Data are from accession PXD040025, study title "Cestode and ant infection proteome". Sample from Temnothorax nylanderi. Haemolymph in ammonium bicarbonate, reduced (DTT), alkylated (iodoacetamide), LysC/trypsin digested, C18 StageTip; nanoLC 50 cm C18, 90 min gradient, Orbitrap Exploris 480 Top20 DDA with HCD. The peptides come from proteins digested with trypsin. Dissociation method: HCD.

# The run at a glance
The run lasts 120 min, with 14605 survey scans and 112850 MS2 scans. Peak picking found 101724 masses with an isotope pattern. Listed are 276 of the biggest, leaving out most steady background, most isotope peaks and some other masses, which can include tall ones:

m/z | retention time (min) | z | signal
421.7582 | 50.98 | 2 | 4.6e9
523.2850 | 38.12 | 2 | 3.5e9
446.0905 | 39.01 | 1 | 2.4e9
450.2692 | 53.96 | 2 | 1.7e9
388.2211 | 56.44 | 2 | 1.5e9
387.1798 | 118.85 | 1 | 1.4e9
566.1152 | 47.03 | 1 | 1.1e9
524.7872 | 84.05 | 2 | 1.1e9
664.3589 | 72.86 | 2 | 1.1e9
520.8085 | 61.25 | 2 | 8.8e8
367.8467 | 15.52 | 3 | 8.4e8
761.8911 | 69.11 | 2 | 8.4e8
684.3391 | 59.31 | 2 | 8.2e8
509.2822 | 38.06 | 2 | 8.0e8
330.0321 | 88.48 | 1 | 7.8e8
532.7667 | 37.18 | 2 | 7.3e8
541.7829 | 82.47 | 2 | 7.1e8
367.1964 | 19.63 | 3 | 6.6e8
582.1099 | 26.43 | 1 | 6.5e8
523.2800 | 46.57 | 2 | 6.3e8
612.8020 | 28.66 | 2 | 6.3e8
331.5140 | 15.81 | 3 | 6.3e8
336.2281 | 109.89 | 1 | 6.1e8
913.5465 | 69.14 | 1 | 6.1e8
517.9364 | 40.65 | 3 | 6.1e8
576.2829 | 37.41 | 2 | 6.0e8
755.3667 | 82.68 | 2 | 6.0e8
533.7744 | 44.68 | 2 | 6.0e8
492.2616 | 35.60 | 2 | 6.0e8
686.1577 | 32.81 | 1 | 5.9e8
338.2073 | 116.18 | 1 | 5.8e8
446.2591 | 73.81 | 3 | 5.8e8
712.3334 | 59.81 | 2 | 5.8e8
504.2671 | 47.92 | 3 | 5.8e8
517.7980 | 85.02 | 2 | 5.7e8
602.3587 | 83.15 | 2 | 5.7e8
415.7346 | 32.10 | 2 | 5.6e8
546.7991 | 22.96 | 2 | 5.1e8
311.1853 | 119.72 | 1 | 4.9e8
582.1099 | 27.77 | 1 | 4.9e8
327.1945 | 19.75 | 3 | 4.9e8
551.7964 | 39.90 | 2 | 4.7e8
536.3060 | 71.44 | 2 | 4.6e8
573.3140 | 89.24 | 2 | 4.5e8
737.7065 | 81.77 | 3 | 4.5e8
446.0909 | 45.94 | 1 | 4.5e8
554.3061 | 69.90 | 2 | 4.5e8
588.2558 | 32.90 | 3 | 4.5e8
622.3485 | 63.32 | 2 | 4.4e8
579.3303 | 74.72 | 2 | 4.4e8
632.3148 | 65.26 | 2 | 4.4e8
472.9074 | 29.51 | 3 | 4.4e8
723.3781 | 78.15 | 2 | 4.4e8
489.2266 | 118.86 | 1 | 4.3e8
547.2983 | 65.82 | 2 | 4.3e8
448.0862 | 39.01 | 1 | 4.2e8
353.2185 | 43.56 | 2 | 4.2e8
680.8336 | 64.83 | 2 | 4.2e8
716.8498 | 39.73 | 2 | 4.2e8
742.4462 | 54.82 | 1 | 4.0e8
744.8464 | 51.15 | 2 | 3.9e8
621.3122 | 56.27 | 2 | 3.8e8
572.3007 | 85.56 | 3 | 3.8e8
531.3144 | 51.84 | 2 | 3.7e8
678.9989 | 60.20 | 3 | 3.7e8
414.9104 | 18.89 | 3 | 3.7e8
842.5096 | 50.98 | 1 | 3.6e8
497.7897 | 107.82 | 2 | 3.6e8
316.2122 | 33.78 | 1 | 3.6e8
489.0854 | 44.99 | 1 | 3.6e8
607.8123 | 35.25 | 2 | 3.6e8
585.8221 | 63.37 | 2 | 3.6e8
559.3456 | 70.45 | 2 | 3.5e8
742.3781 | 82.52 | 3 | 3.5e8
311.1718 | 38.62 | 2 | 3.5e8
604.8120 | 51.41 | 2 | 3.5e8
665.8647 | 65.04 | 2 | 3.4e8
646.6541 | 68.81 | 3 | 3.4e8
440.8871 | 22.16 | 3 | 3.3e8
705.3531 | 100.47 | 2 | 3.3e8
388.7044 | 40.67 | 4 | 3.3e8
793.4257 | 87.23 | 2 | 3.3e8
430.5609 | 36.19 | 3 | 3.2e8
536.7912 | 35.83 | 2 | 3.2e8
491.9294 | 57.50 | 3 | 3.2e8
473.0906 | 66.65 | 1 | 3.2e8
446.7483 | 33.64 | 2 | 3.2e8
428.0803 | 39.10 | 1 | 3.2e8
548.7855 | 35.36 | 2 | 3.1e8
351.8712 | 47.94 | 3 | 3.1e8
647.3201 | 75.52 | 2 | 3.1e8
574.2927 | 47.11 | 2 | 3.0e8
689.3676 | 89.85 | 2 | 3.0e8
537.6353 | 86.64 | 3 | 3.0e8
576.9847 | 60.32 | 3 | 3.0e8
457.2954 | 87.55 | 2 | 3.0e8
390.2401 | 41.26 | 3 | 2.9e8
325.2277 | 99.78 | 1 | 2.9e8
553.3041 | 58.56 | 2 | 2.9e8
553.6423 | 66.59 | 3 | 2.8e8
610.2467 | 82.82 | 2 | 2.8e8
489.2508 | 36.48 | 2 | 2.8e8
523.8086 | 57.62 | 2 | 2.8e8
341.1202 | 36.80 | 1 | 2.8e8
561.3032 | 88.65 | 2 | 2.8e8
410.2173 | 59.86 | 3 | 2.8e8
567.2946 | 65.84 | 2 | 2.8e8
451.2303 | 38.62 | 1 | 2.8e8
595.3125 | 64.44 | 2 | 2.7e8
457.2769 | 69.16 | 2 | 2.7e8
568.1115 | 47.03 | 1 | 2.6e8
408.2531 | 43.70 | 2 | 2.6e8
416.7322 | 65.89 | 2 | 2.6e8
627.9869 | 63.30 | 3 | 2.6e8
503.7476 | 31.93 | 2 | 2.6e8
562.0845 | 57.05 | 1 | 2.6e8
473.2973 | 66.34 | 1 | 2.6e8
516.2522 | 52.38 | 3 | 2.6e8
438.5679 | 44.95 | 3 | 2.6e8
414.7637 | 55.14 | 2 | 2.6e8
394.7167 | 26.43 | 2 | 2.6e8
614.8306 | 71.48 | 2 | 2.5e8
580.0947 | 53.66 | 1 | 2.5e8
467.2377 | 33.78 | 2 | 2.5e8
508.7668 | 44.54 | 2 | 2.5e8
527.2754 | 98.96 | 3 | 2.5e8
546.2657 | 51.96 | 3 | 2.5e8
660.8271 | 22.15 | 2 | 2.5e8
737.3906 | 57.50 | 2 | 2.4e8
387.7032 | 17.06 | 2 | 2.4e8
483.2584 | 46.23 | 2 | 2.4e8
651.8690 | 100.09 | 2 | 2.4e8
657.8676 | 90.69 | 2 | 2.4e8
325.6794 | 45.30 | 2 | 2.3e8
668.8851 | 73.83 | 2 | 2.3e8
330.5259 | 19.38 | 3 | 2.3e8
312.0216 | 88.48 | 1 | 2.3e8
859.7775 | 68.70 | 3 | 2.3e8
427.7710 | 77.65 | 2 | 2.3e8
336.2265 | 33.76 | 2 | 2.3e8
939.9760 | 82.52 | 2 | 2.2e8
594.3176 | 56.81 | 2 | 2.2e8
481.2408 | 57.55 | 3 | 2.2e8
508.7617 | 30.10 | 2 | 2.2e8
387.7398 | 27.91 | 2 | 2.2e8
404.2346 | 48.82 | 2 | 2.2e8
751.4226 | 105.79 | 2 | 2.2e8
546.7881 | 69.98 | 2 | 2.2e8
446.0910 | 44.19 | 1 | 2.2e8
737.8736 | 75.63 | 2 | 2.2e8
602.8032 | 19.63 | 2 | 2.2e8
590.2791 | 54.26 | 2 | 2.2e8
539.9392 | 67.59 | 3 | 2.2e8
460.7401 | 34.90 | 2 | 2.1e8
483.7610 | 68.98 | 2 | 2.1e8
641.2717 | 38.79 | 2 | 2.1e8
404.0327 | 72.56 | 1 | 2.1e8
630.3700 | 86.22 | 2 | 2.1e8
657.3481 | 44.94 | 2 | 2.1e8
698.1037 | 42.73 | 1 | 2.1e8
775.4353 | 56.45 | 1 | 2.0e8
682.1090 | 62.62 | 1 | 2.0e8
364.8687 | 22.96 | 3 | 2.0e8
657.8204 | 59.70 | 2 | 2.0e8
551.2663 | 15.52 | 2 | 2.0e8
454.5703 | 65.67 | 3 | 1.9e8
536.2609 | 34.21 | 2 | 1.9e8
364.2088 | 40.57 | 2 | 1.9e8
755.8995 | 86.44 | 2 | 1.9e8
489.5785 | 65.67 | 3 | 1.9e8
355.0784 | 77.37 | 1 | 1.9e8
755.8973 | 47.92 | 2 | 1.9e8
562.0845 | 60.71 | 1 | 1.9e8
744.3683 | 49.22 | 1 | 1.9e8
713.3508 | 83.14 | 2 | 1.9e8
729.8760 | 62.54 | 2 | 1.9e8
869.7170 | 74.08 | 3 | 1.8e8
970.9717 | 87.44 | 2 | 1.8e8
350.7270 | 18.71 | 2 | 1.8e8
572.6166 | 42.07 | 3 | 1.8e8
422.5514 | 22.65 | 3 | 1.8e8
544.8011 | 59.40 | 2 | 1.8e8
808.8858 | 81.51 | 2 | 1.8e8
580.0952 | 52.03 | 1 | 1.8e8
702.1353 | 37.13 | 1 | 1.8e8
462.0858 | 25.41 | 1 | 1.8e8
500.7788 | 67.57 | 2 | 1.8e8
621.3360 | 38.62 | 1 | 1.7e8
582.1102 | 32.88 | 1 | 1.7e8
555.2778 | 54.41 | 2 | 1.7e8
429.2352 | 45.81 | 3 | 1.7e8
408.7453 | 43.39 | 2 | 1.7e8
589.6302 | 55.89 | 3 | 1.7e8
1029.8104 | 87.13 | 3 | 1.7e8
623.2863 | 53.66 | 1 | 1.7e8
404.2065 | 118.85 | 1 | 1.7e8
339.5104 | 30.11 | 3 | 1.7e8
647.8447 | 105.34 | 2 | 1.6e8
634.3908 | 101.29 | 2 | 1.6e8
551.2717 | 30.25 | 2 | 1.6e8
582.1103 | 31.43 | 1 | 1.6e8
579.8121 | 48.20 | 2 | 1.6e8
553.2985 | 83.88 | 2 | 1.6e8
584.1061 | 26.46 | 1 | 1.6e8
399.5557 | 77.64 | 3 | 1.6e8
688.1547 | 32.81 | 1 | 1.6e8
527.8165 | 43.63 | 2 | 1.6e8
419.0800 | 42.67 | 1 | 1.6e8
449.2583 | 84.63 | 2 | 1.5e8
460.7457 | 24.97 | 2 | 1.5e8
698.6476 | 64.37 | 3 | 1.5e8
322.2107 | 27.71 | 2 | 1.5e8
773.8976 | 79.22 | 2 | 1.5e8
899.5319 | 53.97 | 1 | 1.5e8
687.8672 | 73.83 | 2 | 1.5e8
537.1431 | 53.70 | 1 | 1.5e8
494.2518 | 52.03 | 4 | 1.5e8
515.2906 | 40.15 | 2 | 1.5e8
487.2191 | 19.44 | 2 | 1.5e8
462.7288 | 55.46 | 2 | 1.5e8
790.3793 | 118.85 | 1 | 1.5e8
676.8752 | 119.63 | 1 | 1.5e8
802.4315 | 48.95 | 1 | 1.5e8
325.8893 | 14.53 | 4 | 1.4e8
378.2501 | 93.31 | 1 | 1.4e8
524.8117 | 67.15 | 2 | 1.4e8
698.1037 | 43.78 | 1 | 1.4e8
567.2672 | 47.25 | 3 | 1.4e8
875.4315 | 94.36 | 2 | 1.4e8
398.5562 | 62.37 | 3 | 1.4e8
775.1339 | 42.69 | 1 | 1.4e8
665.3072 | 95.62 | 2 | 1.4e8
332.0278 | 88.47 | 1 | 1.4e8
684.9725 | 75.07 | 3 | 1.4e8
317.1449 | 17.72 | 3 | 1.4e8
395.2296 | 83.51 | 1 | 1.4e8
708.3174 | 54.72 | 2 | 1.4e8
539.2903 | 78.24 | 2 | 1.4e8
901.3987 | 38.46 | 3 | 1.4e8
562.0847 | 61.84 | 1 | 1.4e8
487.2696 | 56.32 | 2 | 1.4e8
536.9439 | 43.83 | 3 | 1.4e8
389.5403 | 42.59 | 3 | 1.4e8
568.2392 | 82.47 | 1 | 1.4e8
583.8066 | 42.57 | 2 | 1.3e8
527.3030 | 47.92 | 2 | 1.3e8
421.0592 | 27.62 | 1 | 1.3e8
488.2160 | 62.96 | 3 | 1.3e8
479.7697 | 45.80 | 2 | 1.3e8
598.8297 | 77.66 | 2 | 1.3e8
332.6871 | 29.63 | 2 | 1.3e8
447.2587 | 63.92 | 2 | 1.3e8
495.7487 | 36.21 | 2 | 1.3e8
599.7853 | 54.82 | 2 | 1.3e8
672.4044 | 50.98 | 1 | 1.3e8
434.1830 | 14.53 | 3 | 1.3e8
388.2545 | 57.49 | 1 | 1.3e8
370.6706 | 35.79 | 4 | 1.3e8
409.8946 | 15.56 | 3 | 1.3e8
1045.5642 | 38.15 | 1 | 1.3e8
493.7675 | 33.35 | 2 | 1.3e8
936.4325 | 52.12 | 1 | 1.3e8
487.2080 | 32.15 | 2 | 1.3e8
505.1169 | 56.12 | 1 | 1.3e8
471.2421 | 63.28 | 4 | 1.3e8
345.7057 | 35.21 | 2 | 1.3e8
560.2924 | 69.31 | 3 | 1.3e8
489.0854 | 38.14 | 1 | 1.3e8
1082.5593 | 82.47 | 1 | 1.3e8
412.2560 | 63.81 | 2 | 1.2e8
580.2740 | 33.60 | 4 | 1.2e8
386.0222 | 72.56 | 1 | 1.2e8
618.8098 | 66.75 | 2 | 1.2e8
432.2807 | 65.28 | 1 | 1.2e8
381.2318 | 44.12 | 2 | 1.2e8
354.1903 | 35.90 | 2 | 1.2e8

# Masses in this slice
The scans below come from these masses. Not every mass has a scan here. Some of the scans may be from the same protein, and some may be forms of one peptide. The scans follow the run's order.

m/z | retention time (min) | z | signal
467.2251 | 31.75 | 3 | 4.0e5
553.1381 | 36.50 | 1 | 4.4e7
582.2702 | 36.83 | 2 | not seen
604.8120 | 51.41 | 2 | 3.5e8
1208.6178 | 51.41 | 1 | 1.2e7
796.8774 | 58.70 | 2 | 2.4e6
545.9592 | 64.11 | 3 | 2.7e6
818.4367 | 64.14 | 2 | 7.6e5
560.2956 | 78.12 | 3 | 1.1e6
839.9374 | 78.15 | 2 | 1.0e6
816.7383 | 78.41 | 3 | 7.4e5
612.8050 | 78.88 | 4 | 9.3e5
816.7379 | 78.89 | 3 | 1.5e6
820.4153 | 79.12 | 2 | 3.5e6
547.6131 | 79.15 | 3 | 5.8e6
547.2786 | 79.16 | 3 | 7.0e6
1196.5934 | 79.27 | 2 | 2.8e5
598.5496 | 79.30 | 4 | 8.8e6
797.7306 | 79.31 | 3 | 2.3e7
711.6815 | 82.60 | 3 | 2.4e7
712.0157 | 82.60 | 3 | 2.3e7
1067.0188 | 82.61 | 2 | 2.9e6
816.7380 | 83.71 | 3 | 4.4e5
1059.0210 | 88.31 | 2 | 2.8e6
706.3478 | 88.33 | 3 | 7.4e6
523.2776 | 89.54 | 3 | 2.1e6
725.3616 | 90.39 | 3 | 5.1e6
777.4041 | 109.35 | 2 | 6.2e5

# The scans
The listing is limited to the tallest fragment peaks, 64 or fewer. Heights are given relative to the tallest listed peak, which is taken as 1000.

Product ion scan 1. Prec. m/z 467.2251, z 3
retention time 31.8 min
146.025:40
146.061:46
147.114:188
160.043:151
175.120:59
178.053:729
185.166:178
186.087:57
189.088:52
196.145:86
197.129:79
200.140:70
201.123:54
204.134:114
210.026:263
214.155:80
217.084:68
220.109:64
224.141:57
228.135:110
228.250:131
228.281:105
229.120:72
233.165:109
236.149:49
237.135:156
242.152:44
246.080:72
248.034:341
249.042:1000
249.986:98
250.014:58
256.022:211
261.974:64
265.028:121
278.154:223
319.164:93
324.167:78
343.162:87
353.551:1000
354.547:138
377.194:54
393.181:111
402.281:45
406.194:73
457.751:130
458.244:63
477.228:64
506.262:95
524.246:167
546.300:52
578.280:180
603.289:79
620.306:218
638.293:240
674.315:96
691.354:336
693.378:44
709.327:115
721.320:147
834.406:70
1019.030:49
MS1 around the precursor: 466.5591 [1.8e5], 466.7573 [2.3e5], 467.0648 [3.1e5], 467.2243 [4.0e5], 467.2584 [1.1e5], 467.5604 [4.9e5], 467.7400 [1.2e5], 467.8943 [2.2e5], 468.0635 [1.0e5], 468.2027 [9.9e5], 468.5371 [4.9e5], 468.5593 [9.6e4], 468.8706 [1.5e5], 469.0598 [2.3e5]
Ion assignments:
147.114 → y1
278.154 → y2
393.181 → y3
506.262 → y4
620.306 → y5
691.354 → y6
237.135 → b2
324.167 → b3
524.246 → b5
638.293 → b6
709.327 → b7
603.289 → y5-NH3
674.315 → y6-NH3
377.194 → b4-H2O
343.162 → int. NLD
Sequence: VHSAENAANLDMK
Estimated confidence: 99%
Source protein: Apolipophorins (DBV15_00558, A0A4S2KSG0, Temnothorax longispinosus)

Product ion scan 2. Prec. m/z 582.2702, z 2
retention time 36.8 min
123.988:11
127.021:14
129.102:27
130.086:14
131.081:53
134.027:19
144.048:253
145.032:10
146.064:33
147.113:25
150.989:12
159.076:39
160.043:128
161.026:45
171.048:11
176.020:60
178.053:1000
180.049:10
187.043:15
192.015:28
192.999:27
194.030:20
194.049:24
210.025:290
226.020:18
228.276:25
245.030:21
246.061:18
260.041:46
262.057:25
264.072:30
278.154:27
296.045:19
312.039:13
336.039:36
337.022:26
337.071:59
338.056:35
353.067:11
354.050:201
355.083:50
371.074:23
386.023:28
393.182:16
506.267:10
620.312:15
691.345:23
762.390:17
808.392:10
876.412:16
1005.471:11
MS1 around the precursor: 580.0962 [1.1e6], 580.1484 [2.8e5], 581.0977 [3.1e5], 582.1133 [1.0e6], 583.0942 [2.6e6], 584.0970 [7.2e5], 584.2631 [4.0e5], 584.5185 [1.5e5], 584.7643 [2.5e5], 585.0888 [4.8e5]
Compared with scan 1, the neutral mass is about 236.13 Da lighter. The peaks in common include that scan's y1, y2, y3, y4, y5 and y6.
Ion assignments:
147.113 → y1
278.154 → y2
393.182 → y3
506.267 → y4
620.312 → y5
691.345 → y6
762.390 → y7
1005.471 → y9
159.076 → b2
129.102 → y1-H2O
130.086 → y1-NH3
131.081 → a2
Sequence: SAENAANLDMK
Estimated confidence: 90%
Source protein: Apolipophorins (DBV15_00558, A0A4S2KSG0, Temnothorax longispinosus)

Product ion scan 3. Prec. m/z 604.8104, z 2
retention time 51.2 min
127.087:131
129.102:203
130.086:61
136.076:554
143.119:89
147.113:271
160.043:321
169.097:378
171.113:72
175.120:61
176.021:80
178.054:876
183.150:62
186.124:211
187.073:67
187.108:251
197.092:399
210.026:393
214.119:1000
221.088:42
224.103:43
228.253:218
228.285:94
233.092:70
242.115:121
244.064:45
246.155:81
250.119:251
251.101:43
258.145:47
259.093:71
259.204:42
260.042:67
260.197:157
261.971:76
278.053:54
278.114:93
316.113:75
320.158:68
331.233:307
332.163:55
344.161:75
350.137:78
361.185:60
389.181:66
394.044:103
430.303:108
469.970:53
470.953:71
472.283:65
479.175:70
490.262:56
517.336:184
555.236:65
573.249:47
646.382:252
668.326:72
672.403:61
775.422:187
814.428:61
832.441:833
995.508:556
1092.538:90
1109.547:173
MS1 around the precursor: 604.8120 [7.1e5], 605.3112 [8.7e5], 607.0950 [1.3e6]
Ion assignments:
147.113 → y1
260.197 → y2
331.233 → y3
430.303 → y4
517.336 → y5
646.382 → y6
775.422 → y7
832.441 → y8
995.508 → y9
1109.547 → y10
214.119 → b2
129.102 → y1-H2O
130.086 → y1-NH3
814.428 → y8-H2O
197.092 → b2-NH3
186.124 → a2
143.119 → int. VA-CO
169.097 → int. SV-H2O
171.113 → int. VA
187.073 → int. GE
187.108 → int. SV
250.119 → int. NY-CO
258.145 → int. SVA
259.093 → int. EE
278.114 → int. NY
316.113 → int. GEE
350.137 → int. YGE
479.175 → int. YGEE
136.076 → imm Y
Sequence: VNYGEESVALK
Estimated confidence: 99%
Source protein: Apolipophorins (DBV15_00558, A0A4S2KSG0, Temnothorax longispinosus)

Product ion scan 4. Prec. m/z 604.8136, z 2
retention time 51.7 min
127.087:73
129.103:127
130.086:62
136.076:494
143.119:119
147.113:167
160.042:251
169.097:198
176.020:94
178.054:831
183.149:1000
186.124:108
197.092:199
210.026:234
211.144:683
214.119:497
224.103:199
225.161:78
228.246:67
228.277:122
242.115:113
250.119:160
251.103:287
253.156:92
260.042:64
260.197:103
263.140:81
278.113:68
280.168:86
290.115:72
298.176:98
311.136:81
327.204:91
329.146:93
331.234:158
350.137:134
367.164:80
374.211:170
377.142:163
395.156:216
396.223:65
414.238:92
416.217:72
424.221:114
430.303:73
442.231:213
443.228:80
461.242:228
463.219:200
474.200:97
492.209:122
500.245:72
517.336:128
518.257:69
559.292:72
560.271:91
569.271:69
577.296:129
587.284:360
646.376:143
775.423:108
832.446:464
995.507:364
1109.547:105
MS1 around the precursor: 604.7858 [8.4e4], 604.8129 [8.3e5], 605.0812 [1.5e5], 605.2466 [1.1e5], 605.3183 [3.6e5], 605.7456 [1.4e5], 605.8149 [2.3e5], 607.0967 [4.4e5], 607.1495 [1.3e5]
Same precursor as scan 3. The peaks in common include that scan's y3, y4, y5, y6, y7, y8, y9 and y10.
Ion assignments:
147.113 → y1
260.197 → y2
331.234 → y3
430.303 → y4
517.336 → y5
646.376 → y6
775.423 → y7
832.446 → y8
995.507 → y9
1109.547 → y10
214.119 → b2
129.103 → y1-H2O
130.086 → y1-NH3
197.092 → b2-NH3
186.124 → a2
350.137 → int. YGE
136.076 → imm Y
Sequence: VNYGEESVALK
Estimated confidence: 99%
Source protein: Apolipophorins (DBV15_00558, A0A4S2KSG0, Temnothorax longispinosus)

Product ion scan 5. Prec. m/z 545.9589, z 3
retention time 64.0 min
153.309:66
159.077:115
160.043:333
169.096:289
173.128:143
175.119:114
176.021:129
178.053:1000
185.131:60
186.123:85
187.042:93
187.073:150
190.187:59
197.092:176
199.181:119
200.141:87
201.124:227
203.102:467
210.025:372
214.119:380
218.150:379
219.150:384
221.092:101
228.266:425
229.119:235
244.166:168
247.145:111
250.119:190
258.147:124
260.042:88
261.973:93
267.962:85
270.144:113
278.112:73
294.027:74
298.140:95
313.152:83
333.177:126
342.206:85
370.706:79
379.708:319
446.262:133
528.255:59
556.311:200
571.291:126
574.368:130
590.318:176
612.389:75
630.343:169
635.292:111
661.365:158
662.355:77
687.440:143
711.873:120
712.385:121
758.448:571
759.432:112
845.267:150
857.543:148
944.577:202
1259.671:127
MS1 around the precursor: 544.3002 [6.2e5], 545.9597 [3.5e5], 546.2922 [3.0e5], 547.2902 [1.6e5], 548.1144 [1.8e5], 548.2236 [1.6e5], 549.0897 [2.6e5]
Against scan 4, the neutral mass is about 427.24 Da heavier. The peaks in common include scan 4's b2. Shifted by that mass: that scan's y2 to 687.440 (y6 here), y4 to 857.543 (y8 here), y5 to 944.577 (y9 here), y8 to 1259.671 (y12 here).
Ion assignments:
218.150 → y2
333.177 → y3
446.262 → y4
687.440 → y6
857.543 → y8
944.577 → y9
1259.671 → y12
630.343 → y12++
711.873 → y13++
214.119 → b2
200.141 → y2-H2O
201.124 → y2-NH3
197.092 → b2-NH3
186.123 → a2
258.147 → int. SVA
Sequence: VNYGEESVALKLDAK
Estimated confidence: 99%
Source protein: Apolipophorins (DBV15_00558, A0A4S2KSG0, Temnothorax longispinosus)

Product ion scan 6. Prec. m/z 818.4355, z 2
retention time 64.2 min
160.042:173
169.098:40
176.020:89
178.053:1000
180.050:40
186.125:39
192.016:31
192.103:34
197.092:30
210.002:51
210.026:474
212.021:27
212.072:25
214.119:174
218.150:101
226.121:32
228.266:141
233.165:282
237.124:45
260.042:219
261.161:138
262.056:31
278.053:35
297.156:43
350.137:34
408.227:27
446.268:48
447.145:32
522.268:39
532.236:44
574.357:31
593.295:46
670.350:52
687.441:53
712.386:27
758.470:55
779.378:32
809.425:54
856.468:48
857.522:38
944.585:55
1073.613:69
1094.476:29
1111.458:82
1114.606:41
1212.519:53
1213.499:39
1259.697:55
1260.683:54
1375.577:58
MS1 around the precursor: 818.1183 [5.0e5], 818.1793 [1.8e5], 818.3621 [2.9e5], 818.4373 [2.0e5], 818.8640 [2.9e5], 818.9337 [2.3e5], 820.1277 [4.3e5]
Same neutral mass as scan 5, in a different charge state and at about the same time. Shared peaks include scan 5's b2, y2, y4, y6, y9 and y12.
Ion assignments:
218.150 → y2
446.268 → y4
574.357 → y5
687.441 → y6
758.470 → y7
944.585 → y9
1073.613 → y10
1259.697 → y12
214.119 → b2
197.092 → b2-NH3
186.125 → a2
809.425 → p-H2O++
Sequence: VNYGEESVALKLDAK
Estimated confidence: 99%
Source protein: Apolipophorins (DBV15_00558, A0A4S2KSG0, Temnothorax longispinosus)

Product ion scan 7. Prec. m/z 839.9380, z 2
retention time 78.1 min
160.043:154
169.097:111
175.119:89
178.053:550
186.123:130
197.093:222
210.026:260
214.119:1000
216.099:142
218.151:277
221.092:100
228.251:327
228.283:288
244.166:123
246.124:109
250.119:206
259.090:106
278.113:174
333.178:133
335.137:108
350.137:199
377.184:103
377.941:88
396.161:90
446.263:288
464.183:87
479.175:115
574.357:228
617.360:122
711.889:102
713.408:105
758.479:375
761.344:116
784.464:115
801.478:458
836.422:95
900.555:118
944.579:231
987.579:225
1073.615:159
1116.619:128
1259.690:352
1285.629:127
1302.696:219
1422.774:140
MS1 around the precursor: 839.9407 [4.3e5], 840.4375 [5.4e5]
Compared with scan 6, the neutral mass is about 43.00 Da heavier. The peaks in common include that scan's b2, y2 and y4. Moved by the same mass: that scan's y5 to 617.360, y7 to 801.478, y9 to 987.579, y10 to 1116.619, y12 to 1302.696.
Ion assignments:
218.151 → y2
333.178 → y3
446.263 → y4
617.360 → y5
801.478 → y7
900.555 → y8
987.579 → y9
1116.619 → y10
1302.696 → y12
214.119 → b2
377.184 → b3
713.408 → y6-NH3
784.464 → y7-NH3
197.093 → b2-NH3
186.123 → a2
221.092 → int. YG
250.119 → int. NY-CO
278.113 → int. NY
335.137 → int. NYG
350.137 → int. YGE
479.175 → int. YGEE
Sequence: VNYGEESVALK[Carbamyl]LDAK
Estimated confidence: 90%
Source protein: Apolipophorins (DBV15_00558, A0A4S2KSG0, Temnothorax longispinosus)

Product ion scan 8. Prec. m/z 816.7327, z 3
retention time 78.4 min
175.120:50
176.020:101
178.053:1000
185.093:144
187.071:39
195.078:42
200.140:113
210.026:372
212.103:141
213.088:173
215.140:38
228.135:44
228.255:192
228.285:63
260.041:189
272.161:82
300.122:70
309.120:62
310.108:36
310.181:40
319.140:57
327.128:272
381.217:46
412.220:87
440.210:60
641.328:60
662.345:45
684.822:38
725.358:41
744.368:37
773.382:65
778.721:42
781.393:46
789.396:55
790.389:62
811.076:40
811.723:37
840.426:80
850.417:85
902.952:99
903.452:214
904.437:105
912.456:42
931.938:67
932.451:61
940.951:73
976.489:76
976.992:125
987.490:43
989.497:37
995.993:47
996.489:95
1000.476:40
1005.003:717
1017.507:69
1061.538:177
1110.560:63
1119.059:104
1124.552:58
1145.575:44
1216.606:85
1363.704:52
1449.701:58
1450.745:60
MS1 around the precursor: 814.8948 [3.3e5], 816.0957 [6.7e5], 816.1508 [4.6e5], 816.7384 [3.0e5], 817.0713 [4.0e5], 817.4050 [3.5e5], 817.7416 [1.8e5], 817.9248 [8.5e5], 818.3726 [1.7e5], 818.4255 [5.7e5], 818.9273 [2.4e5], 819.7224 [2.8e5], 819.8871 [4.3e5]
Ion assignments:
310.181 → y2
381.217 → y3
641.328 → y5
1449.701 → y11
725.358 → y11++
789.396 → y12++
902.952 → y14++
976.489 → y15++
1005.003 → y16++
1061.538 → y17++
213.088 → b2
327.128 → b3
440.210 → b4
904.437 → b15++
1216.606 → y9-NH3
995.993 → y16-H2O++
996.489 → y16-NH3++
195.078 → b2-H2O
309.120 → b3-H2O
310.108 → b3-NH3
185.093 → a2
412.220 → a4
811.076 → p-NH3+++
319.140 → int. GFN
976.992 → y15++ isotope
Sequence: DPNIGFNIQSEIH[Carbamidomethyl]REPYAYK
Estimated confidence: 30%
Lower-ranked matches: DPNIGFNIQSEIHRE[Carbamidomethyl]PYAYK [5%]; none of these [65%]
Source protein: Apolipophorins (DBV15_00558, A0A4S2KSG0, Temnothorax longispinosus), if the peptide is right

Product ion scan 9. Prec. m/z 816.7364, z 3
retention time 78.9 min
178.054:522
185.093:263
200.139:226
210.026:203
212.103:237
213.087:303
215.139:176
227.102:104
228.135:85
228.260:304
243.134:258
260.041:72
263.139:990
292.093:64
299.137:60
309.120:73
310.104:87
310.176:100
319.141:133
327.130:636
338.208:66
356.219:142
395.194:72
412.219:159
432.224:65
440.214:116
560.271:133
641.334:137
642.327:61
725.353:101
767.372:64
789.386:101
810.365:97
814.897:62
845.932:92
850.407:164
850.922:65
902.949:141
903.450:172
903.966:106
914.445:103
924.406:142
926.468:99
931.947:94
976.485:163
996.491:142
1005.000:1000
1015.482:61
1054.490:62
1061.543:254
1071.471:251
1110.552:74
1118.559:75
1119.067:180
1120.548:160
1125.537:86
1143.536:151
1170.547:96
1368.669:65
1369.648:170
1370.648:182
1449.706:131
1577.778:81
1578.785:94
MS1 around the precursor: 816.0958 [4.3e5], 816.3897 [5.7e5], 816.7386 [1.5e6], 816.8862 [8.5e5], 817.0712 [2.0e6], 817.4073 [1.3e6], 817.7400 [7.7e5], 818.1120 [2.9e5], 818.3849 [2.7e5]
Ion assignments:
310.176 → y2
641.334 → y5
926.468 → y7
1120.548 → y8
1449.706 → y11
725.353 → y11++
1577.778 → y12
789.386 → y12++
845.932 → y13++
902.949 → y14++
976.485 → y15++
1005.000 → y16++
1061.543 → y17++
1118.559 → y18++
213.087 → b2
327.130 → b3
440.214 → b4
996.491 → y16-NH3++
309.120 → b3-H2O
310.104 → b3-NH3
185.093 → a2
299.137 → a3
412.219 → a4
319.141 → int. GFN
432.224 → int. NIGF
903.450 → y14++ isotope
1119.067 → y18++ isotope
1578.785 → y12 isotope
Sequence: DPNIGFNIQSEIH[Carbamidomethyl]REPYAYK
Estimated confidence: 70%
Lower-ranked matches: none of these [30%]
Source protein: Apolipophorins (DBV15_00558, A0A4S2KSG0, Temnothorax longispinosus), if the peptide is right

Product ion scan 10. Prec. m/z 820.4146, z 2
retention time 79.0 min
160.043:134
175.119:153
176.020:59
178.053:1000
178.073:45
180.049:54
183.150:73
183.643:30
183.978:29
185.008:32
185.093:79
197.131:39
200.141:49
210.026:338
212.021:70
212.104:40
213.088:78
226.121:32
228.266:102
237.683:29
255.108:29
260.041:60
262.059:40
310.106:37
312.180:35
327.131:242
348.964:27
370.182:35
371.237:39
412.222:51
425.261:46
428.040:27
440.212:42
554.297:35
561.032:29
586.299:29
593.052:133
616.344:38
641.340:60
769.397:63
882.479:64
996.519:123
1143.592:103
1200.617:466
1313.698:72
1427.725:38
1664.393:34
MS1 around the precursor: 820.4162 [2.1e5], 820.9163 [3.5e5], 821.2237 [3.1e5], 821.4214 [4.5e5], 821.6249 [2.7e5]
Ion assignments:
175.119 → y1
312.180 → y2
425.261 → y3
554.297 → y4
641.340 → y5
769.397 → y6
882.479 → y7
996.519 → y8
1143.592 → y9
1200.617 → y10
1313.698 → y11
1427.725 → y12
213.088 → b2
327.131 → b3
440.212 → b4
310.106 → b3-NH3
185.093 → a2
412.222 → a4
Sequence: DPNIGFNIQSEIHR
Estimated confidence: 99%
Source protein: Apolipophorins (DBV15_00558, A0A4S2KSG0, Temnothorax longispinosus)

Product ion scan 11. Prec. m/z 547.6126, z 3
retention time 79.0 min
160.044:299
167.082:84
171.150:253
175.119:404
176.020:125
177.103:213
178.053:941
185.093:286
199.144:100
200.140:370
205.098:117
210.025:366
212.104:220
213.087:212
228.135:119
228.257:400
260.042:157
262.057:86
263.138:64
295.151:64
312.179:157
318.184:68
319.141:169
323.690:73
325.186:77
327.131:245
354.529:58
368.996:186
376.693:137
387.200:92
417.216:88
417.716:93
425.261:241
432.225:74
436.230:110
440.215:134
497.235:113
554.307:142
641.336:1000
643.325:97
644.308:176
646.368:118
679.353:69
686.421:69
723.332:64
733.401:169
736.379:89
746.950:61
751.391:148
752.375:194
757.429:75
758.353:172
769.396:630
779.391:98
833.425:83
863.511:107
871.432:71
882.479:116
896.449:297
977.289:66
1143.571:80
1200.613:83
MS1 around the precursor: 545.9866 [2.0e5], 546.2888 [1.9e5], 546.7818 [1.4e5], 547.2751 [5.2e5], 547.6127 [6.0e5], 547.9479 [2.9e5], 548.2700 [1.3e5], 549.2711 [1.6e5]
Ion assignments:
175.119 → y1
312.179 → y2
425.261 → y3
554.307 → y4
641.336 → y5
769.396 → y6
882.479 → y7
1200.613 → y10
213.087 → b2
327.131 → b3
440.215 → b4
497.235 → b5
644.308 → b6
758.353 → b7
871.432 → b8
295.151 → y2-NH3
751.391 → y6-H2O
752.375 → y6-NH3
376.693 → y6-NH3++
185.093 → a2
177.103 → int. GF-CO
200.140 → int. NI-CO
205.098 → int. GF
212.104 → int. PN
228.135 → int. NI
318.184 → int. IGF
319.141 → int. GFN
325.186 → int. PNI
432.225 → int. NIGF
Sequence: DPNIGFNIQSEIHR selected as M+1
Estimated confidence: 98%
Source protein: Apolipophorins (DBV15_00558, A0A4S2KSG0, Temnothorax longispinosus)

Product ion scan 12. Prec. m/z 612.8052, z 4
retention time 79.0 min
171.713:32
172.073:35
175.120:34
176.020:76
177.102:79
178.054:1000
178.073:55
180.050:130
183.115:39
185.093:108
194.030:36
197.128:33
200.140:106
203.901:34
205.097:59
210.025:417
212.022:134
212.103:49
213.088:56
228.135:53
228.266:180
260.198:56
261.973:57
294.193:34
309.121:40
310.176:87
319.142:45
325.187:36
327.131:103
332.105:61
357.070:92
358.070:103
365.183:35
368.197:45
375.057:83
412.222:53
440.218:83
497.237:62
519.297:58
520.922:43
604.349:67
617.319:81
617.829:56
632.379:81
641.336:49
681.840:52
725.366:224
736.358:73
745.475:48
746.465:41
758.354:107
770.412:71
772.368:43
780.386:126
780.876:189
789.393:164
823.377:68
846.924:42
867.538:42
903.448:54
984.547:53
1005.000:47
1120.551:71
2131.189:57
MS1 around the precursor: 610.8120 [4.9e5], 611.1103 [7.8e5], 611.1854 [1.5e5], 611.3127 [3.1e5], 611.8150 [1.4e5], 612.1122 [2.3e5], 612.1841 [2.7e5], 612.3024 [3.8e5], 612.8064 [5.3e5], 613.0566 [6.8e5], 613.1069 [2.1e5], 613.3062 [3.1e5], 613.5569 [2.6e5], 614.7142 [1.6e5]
Compared with scan 10, this peptide measures about 808.38 Da heavier. The peaks in common include scan 10's b2, b3 and b4. Shifted by that mass: that scan's y2 to 1120.551 (y8 here).
Ion assignments:
310.176 → y2
641.336 → y5
1120.551 → y8
617.319 → y9++
681.840 → y10++
725.366 → y11++
789.393 → y12++
1005.000 → y16++
213.088 → b2
327.131 → b3
440.218 → b4
497.237 → b5
758.354 → b7
780.386 → y12-H2O++
780.876 → y12-NH3++
309.121 → b3-H2O
185.093 → a2
412.222 → a4
319.142 → int. GFN
325.187 → int. PNI
Sequence: DPNIGFNIQSEIH[Carbamidomethyl]REPYAYK
Estimated confidence: 60%
Lower-ranked matches: DPNIGFNIQSEIHRE[Carbamidomethyl]PYAYK [10%]; none of these [30%]
Source protein: Apolipophorins (DBV15_00558, A0A4S2KSG0, Temnothorax longispinosus), if the peptide is right

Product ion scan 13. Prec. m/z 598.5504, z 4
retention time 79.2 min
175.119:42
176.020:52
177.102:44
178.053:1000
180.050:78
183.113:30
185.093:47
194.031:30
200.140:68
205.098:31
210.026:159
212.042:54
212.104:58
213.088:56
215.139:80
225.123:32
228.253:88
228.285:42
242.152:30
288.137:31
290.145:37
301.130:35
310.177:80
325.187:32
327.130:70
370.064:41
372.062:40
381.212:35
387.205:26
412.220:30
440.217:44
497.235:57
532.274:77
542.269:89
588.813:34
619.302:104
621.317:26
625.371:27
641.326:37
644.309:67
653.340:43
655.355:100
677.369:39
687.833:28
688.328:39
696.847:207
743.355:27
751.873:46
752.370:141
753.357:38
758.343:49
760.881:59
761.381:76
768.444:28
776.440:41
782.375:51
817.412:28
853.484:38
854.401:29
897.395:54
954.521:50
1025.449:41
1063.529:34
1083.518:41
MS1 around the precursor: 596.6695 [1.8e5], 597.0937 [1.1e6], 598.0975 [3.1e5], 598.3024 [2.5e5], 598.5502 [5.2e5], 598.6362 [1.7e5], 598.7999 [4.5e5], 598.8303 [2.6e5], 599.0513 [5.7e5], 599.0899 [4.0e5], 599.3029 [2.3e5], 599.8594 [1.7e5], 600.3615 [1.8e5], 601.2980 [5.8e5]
Against scan 10, this peptide measures about 751.36 Da heavier. The peaks in common include that scan's b2, b3 and b4. Moved by the same mass: scan 10's y2 to 1063.529 (y8 here).
Ion assignments:
310.177 → y2
381.212 → y3
641.326 → y5
1063.529 → y8
532.274 → y8++
588.813 → y9++
653.340 → y10++
696.847 → y11++
760.881 → y12++
817.412 → y13++
213.088 → b2
327.130 → b3
440.217 → b4
497.235 → b5
644.309 → b6
758.343 → b7
752.370 → y6-H2O
753.357 → y6-NH3
687.833 → y11-H2O++
688.328 → y11-NH3++
751.873 → y12-H2O++
854.401 → b8-NH3
185.093 → a2
412.220 → a4
325.187 → int. PNI
761.381 → y12++ isotope
Sequence: DPNIGFNIQSEIHREPYAYK
Estimated confidence: 99%
Source protein: Apolipophorins (DBV15_00558, A0A4S2KSG0, Temnothorax longispinosus)

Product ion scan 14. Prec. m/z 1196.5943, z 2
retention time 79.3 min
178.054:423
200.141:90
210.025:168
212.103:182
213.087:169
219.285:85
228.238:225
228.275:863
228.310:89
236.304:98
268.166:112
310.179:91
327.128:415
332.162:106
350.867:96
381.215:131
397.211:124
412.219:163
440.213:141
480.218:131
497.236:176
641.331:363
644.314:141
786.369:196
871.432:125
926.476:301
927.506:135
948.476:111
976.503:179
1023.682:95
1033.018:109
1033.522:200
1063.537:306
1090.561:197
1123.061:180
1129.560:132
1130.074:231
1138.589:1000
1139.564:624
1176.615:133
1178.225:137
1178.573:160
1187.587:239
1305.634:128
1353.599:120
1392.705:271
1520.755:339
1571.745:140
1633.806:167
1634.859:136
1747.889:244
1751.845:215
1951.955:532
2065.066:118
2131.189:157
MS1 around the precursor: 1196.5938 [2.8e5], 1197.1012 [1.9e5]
Ion assignments:
310.179 → y2
381.215 → y3
641.331 → y5
926.476 → y7
1063.537 → y8
1176.615 → y9
1305.634 → y10
1392.705 → y11
1520.755 → y12
1633.806 → y13
1747.889 → y14
1951.955 → y16
976.503 → y16++
2065.066 → y17
1033.018 → y17++
1138.589 → y19++
213.087 → b2
327.128 → b3
440.213 → b4
497.236 → b5
644.314 → b6
871.432 → b8
1129.560 → y19-H2O++
1130.074 → y19-NH3++
480.218 → b5-NH3
412.219 → a4
1187.587 → p-NH3++
212.103 → int. PN
332.162 → int. PYA
1033.522 → y17++ isotope
Sequence: DPNIGFNIQSEIHREPYAYK selected as M+1
Estimated confidence: 99%
Source protein: Apolipophorins (DBV15_00558, A0A4S2KSG0, Temnothorax longispinosus)

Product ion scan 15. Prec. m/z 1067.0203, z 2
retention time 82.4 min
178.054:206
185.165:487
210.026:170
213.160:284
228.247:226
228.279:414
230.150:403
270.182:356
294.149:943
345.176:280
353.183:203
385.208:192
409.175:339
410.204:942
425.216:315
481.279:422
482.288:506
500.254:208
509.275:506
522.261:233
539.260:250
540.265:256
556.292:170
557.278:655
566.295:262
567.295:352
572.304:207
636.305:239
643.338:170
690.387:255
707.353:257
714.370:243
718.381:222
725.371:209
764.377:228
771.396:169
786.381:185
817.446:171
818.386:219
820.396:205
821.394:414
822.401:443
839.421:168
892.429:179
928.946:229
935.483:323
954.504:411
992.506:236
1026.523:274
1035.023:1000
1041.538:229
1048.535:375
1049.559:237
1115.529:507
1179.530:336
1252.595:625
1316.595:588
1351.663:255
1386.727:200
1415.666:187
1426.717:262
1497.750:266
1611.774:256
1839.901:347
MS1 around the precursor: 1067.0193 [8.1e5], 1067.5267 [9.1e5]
Ion assignments:
294.149 → y2
409.175 → y3
522.261 → y4
636.305 → y5
707.353 → y6
892.429 → y8
1179.530 → y11
1316.595 → y12
1415.666 → y13
818.386 → y15++
213.160 → b2
270.182 → b3
718.381 → b7
817.446 → b8
954.504 → b9
1041.538 → b10
1426.717 → b14
1497.750 → b15
1611.774 → b16
1839.901 → b18
230.150 → y2-CH4SO
345.176 → y3-CH4SO
572.304 → y5-CH4SO
643.338 → y6-CH4SO
1115.529 → y11-CH4SO
1252.595 → y12-CH4SO
1351.663 → y13-CH4SO
786.381 → y15-CH4SO++
185.165 → a2
690.387 → a7
1035.023 → p-CH4SO++
385.208 → int. VGLD
Sequence: LVGLDGYVHSAENAANLDM[Oxidation]K
Estimated confidence: 99%
Source protein: Apolipophorins (DBV15_00558, A0A4S2KSG0, Temnothorax longispinosus)

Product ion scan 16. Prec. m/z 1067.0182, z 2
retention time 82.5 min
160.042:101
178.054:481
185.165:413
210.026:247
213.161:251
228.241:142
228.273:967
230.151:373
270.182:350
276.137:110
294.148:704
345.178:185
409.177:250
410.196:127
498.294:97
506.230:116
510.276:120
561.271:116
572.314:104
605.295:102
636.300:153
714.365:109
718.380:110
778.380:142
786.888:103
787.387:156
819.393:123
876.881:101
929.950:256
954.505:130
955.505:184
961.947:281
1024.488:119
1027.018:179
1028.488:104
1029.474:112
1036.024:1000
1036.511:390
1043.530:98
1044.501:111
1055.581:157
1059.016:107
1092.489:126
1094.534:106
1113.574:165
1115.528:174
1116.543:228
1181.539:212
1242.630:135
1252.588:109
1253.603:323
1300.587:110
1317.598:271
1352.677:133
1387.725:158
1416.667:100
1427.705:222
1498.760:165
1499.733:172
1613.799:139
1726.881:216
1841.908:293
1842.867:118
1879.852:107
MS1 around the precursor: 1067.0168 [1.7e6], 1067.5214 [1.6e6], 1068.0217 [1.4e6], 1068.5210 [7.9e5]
The same precursor as scan 15 and at about the same time. Recurring here: scan 15's b2, b3, b7, b9, y2, y3 and y5.
Ion assignments:
294.148 → y2
409.177 → y3
636.300 → y5
778.380 → y7
1092.489 → y10
213.161 → b2
270.182 → b3
498.294 → b5
718.380 → b7
954.505 → b9
230.151 → y2-CH4SO
276.137 → y2-H2O
345.178 → y3-CH4SO
1115.528 → y11-CH4SO
1252.588 → y12-CH4SO
185.165 → a2
Sequence: LVGLDGYVHSAENAANLDM[Oxidation]K
Estimated confidence: 99%
Source protein: Apolipophorins (DBV15_00558, A0A4S2KSG0, Temnothorax longispinosus)

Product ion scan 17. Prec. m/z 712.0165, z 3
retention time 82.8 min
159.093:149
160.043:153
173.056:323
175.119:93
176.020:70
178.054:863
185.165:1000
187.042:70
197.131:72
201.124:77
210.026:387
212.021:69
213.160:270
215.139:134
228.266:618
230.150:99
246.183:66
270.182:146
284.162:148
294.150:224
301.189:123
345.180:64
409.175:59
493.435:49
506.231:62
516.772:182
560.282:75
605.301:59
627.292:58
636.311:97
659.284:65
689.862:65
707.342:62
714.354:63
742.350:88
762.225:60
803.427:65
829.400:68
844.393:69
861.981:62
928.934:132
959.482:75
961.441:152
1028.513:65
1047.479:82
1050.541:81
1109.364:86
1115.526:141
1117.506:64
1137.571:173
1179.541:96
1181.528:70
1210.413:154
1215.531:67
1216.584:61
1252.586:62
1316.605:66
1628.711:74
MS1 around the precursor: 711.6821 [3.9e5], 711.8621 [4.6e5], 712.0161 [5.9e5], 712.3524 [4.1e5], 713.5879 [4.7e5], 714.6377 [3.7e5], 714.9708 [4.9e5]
Ion assignments:
294.150 → y2
409.175 → y3
636.311 → y5
707.342 → y6
1179.541 → y11
1316.605 → y12
213.160 → b2
270.182 → b3
230.150 → y2-CH4SO
345.180 → y3-CH4SO
185.165 → a2
Sequence: LVGLDGYVHSAENAANLDM[Oxidation]K selected as M+1
Estimated confidence: 90%
Source protein: Apolipophorins (DBV15_00558, A0A4S2KSG0, Temnothorax longispinosus)

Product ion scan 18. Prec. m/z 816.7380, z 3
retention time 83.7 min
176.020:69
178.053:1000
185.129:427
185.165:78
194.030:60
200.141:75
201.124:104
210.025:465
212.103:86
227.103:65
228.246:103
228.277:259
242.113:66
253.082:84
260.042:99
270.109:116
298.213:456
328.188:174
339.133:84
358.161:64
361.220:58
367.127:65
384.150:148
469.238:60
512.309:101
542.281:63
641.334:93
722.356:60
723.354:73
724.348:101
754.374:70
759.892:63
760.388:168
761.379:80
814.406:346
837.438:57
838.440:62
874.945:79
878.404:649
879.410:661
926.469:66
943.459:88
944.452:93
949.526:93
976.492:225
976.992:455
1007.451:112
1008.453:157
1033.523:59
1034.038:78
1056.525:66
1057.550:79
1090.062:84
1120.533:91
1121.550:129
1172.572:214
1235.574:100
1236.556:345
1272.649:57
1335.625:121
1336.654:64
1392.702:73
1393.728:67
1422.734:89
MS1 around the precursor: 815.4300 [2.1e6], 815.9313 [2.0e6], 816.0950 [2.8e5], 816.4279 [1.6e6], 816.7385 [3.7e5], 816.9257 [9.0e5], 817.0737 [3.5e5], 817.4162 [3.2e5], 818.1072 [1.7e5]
Ion assignments:
641.334 → y5
926.469 → y7
1392.702 → y11
976.492 → y16++
1090.062 → y18++
270.109 → b2
384.150 → b3
1056.525 → b9
367.127 → b3-NH3
944.452 → b16-NH3++
242.113 → a2
976.992 → y16++ isotope
Sequence: D[Carbamidomethyl]PNIGFNIQSEIHREPYAYK
Estimated confidence: 25%
Lower-ranked matches: [Carbamidomethyl]-DPNIGFNIQSEIHREPYAYK [10%]; none of these [65%]
Source protein: Apolipophorins (DBV15_00558, A0A4S2KSG0, Temnothorax longispinosus), if the peptide is right

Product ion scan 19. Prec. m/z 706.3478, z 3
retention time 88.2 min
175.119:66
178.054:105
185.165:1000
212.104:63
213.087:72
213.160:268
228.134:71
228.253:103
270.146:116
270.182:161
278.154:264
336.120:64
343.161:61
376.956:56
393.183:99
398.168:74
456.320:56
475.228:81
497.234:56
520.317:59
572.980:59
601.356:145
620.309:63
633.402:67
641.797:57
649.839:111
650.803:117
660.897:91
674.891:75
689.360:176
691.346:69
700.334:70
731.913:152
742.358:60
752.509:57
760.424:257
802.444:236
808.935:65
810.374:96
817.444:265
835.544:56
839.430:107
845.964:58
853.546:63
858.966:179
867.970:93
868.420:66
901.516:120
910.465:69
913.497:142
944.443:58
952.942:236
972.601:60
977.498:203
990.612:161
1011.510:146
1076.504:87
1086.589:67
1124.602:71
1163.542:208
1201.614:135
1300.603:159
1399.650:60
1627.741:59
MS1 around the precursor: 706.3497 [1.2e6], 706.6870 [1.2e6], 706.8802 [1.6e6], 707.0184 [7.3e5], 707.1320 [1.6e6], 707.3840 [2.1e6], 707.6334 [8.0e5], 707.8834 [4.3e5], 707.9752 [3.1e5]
Against scan 16, the neutral mass is about 16.00 Da lighter. Shared peaks include scan 16's b2 and b3. Shifted by that mass: scan 16's y2 to 278.154, y3 to 393.183, y5 to 620.309, y10 to 1076.504.
Ion assignments:
278.154 → y2
393.183 → y3
620.309 → y5
691.346 → y6
1076.504 → y10
1163.542 → y11
1300.603 → y12
650.803 → y12++
1399.650 → y13
700.334 → y13++
810.374 → y15++
952.942 → y18++
213.160 → b2
270.182 → b3
817.444 → b8
641.797 → y12-H2O++
944.443 → y18-NH3++
185.165 → a2
228.134 → int. NL
336.120 → int. DGY
343.161 → int. NLD
Sequence: LVGLDGYVHSAENAANLDMK
Estimated confidence: 99%
Source protein: Apolipophorins (DBV15_00558, A0A4S2KSG0, Temnothorax longispinosus)

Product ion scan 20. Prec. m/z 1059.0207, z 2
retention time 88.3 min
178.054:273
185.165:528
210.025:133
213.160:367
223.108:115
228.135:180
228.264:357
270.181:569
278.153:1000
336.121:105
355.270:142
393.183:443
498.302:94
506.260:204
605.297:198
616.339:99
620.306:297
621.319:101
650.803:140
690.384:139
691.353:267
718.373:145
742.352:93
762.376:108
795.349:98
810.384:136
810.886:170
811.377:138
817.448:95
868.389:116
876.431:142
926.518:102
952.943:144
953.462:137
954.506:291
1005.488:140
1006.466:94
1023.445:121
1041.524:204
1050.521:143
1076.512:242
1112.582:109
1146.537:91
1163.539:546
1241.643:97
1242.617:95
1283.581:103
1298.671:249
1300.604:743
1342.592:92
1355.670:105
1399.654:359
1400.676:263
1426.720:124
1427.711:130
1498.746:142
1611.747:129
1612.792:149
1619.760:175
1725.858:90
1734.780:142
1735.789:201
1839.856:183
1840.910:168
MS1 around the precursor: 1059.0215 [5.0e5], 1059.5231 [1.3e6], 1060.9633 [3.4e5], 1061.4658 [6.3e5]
Same neutral mass as scan 19, at another charge and at about the same time. Shared peaks include that scan's y6, y10, y11, y12, y12++, y13, y15++ and y18++.
Ion assignments:
278.153 → y2
393.183 → y3
506.260 → y4
620.306 → y5
691.353 → y6
762.376 → y7
876.431 → y8
1076.512 → y10
1163.539 → y11
1300.604 → y12
650.803 → y12++
1399.654 → y13
1619.760 → y15
810.384 → y15++
1734.780 → y16
952.943 → y18++
213.160 → b2
270.181 → b3
498.302 → b5
718.373 → b7
817.448 → b8
954.506 → b9
1041.524 → b10
1112.582 → b11
621.319 → b12++
1355.670 → b13
1426.720 → b14
1611.747 → b16
1839.856 → b18
1283.581 → y12-NH3
185.165 → a2
690.384 → a7
926.518 → a9
1050.521 → p-NH3++
228.135 → int. NL
336.121 → int. DGY
810.886 → y15++ isotope
1427.711 → b14 isotope
1735.789 → y16 isotope
Sequence: LVGLDGYVHSAENAANLDMK
Estimated confidence: 99%
Source protein: Apolipophorins (DBV15_00558, A0A4S2KSG0, Temnothorax longispinosus)

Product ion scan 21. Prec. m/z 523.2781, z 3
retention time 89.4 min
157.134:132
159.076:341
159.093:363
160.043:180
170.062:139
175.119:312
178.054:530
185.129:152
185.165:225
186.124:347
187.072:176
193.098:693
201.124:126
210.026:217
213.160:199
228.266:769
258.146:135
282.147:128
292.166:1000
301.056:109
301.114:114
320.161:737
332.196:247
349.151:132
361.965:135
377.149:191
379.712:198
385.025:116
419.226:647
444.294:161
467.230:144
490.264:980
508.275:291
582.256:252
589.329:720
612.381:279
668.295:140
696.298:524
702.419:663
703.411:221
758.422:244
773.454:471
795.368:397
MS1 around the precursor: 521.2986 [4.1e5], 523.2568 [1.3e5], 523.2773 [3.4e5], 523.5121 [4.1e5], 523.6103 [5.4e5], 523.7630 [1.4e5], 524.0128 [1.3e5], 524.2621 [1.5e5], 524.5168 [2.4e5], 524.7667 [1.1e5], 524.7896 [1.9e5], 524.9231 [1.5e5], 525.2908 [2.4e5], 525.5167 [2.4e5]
Ion assignments:
332.196 → y3
419.226 → y4
490.264 → y5
589.329 → y6
702.419 → y7
773.454 → y8
320.161 → b2
467.230 → b3
582.256 → b4
696.298 → b5
795.368 → b6
258.146 → y2-NH3
193.098 → a1
292.166 → a2
157.134 → int. AL-CO
159.076 → int. AS
185.129 → int. AL
185.165 → int. LV-CO
213.160 → int. LV
377.149 → int. FDN
Sequence: [Carbamidomethyl]-YVFDNVALVASGQK
Estimated confidence: 75%
Lower-ranked matches: none of these [25%]
Source protein: Apolipophorins (DBV15_00558, A0A4S2KSG0, Temnothorax longispinosus), if the peptide is right

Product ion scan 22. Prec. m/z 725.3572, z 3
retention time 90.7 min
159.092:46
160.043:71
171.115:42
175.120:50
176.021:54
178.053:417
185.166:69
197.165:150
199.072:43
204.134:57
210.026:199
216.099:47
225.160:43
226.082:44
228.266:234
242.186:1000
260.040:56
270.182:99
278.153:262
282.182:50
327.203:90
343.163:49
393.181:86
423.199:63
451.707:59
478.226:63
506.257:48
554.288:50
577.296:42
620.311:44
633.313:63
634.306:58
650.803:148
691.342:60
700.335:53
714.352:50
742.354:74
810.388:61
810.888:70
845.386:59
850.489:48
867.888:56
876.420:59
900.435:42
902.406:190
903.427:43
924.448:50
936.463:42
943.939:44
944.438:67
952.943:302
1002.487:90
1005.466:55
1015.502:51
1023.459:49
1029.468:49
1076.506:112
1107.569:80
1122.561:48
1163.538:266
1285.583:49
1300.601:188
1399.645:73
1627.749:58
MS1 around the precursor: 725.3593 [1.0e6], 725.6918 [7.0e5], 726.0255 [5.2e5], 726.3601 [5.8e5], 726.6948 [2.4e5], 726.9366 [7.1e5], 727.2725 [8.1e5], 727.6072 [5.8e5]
Compared with scan 20, this peptide measures about 57.02 Da heavier. The peaks in common include that scan's y8, y10, y11, y12, y12++, y13, y15++ and y18++. Moved by the same mass: that scan's b2 to 270.182, b3 to 327.203.
Ion assignments:
278.153 → y2
393.181 → y3
506.257 → y4
620.311 → y5
691.342 → y6
876.420 → y8
1005.466 → y9
1076.506 → y10
1163.538 → y11
1300.601 → y12
650.803 → y12++
1399.645 → y13
700.335 → y13++
810.388 → y15++
867.888 → y16++
924.448 → y17++
952.943 → y18++
1002.487 → y19++
171.115 → b1
270.182 → b2
327.203 → b3
742.354 → b14++
943.939 → y18-H2O++
944.438 → y18-NH3++
242.186 → a2
343.163 → int. NLD
810.888 → y15++ isotope
Sequence: [Carbamidomethyl]-LVGLDGYVHSAENAANLDMK
Estimated confidence: 80%
Lower-ranked matches: none of these [20%]
Source protein: Apolipophorins (DBV15_00558, A0A4S2KSG0, Temnothorax longispinosus), if the peptide is right

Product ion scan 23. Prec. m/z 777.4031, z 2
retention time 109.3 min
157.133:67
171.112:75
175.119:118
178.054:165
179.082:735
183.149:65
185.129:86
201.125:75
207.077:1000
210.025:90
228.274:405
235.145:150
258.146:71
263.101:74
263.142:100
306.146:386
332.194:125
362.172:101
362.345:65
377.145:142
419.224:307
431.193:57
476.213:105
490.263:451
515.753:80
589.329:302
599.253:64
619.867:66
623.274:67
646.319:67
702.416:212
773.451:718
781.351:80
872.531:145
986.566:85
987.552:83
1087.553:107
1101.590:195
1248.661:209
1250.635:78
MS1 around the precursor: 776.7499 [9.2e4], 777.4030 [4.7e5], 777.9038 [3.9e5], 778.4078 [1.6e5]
Ion assignments:
332.194 → y3
419.224 → y4
490.263 → y5
589.329 → y6
702.416 → y7
773.451 → y8
872.531 → y9
986.566 → y10
1101.590 → y11
1248.661 → y12
207.077 → b1
306.146 → b2
781.351 → b6
258.146 → y2-NH3
179.082 → a1
157.133 → int. AL-CO
171.112 → int. VA
185.129 → int. AL
263.101 → int. FD
362.172 → int. VFD
377.145 → int. FDN
476.213 → int. VFDN
Sequence: [Carbamyl]-YVFDNVALVASGQK
Estimated confidence: 85%
Lower-ranked matches: none of these [15%]
Source protein: Apolipophorins (DBV15_00558, A0A4S2KSG0, Temnothorax longispinosus)

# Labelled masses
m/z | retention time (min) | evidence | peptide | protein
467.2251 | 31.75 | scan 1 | VHSAENAANLDMK | Apolipophorins (A0A4S2KSG0)
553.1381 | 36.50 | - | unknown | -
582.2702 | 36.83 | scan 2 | SAENAANLDMK | Apolipophorins (A0A4S2KSG0)
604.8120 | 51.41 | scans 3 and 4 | VNYGEESVALK | Apolipophorins (A0A4S2KSG0)
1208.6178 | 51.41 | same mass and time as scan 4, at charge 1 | VNYGEESVALK | Apolipophorins (A0A4S2KSG0)
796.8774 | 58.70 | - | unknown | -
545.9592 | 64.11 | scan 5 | VNYGEESVALKLDAK | Apolipophorins (A0A4S2KSG0)
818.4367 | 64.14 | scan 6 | VNYGEESVALKLDAK | Apolipophorins (A0A4S2KSG0)
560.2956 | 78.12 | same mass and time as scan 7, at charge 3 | VNYGEESVALK[Carbamyl]LDAK | Apolipophorins (A0A4S2KSG0)
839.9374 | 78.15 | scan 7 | VNYGEESVALK[Carbamyl]LDAK | Apolipophorins (A0A4S2KSG0)
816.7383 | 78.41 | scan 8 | DPNIGFNIQSEIH[Carbamidomethyl]REPYAYK (only a guess) | Apolipophorins (A0A4S2KSG0), if the peptide is right
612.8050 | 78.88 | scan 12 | DPNIGFNIQSEIH[Carbamidomethyl]REPYAYK (uncertain) | Apolipophorins (A0A4S2KSG0), if the peptide is right
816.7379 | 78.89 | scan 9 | DPNIGFNIQSEIH[Carbamidomethyl]REPYAYK (uncertain) | Apolipophorins (A0A4S2KSG0), if the peptide is right
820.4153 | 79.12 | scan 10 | DPNIGFNIQSEIHR | Apolipophorins (A0A4S2KSG0)
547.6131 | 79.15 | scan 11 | DPNIGFNIQSEIHR selected as M+1 | Apolipophorins (A0A4S2KSG0)
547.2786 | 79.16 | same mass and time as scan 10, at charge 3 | DPNIGFNIQSEIHR | Apolipophorins (A0A4S2KSG0)
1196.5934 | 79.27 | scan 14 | DPNIGFNIQSEIHREPYAYK selected as M+1 | Apolipophorins (A0A4S2KSG0)
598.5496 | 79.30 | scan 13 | DPNIGFNIQSEIHREPYAYK | Apolipophorins (A0A4S2KSG0)
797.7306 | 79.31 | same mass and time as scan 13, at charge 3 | DPNIGFNIQSEIHREPYAYK | Apolipophorins (A0A4S2KSG0)
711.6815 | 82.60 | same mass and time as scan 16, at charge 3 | LVGLDGYVHSAENAANLDM[Oxidation]K | Apolipophorins (A0A4S2KSG0)
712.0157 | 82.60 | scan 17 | LVGLDGYVHSAENAANLDM[Oxidation]K selected as M+1 | Apolipophorins (A0A4S2KSG0)
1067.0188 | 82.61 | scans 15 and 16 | LVGLDGYVHSAENAANLDM[Oxidation]K | Apolipophorins (A0A4S2KSG0)
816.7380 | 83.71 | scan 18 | D[Carbamidomethyl]PNIGFNIQSEIHREPYAYK (only a guess) | Apolipophorins (A0A4S2KSG0), if the peptide is right
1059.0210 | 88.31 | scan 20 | LVGLDGYVHSAENAANLDMK | Apolipophorins (A0A4S2KSG0)
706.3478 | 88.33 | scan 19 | LVGLDGYVHSAENAANLDMK | Apolipophorins (A0A4S2KSG0)
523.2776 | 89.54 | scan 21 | [Carbamidomethyl]-YVFDNVALVASGQK (uncertain) | Apolipophorins (A0A4S2KSG0), if the peptide is right
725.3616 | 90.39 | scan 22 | [Carbamidomethyl]-LVGLDGYVHSAENAANLDMK (uncertain) | Apolipophorins (A0A4S2KSG0), if the peptide is right
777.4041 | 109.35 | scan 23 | [Carbamyl]-YVFDNVALVASGQK | Apolipophorins (A0A4S2KSG0)

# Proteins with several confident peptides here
- Scans 1, 2, 3, 4, 5, 6, 7, 10, 11, 13, 14, 15, 16, 17, 19, 20 and 23: 8 peptides of Apolipophorins (DBV15_00558, A0A4S2KSG0, Temnothorax longispinosus). These scans cover residues 1185-1233 and 1251-1270 of its 3437 residues. Scans 8, 9, 12, 18, 21 and 22 may belong here too.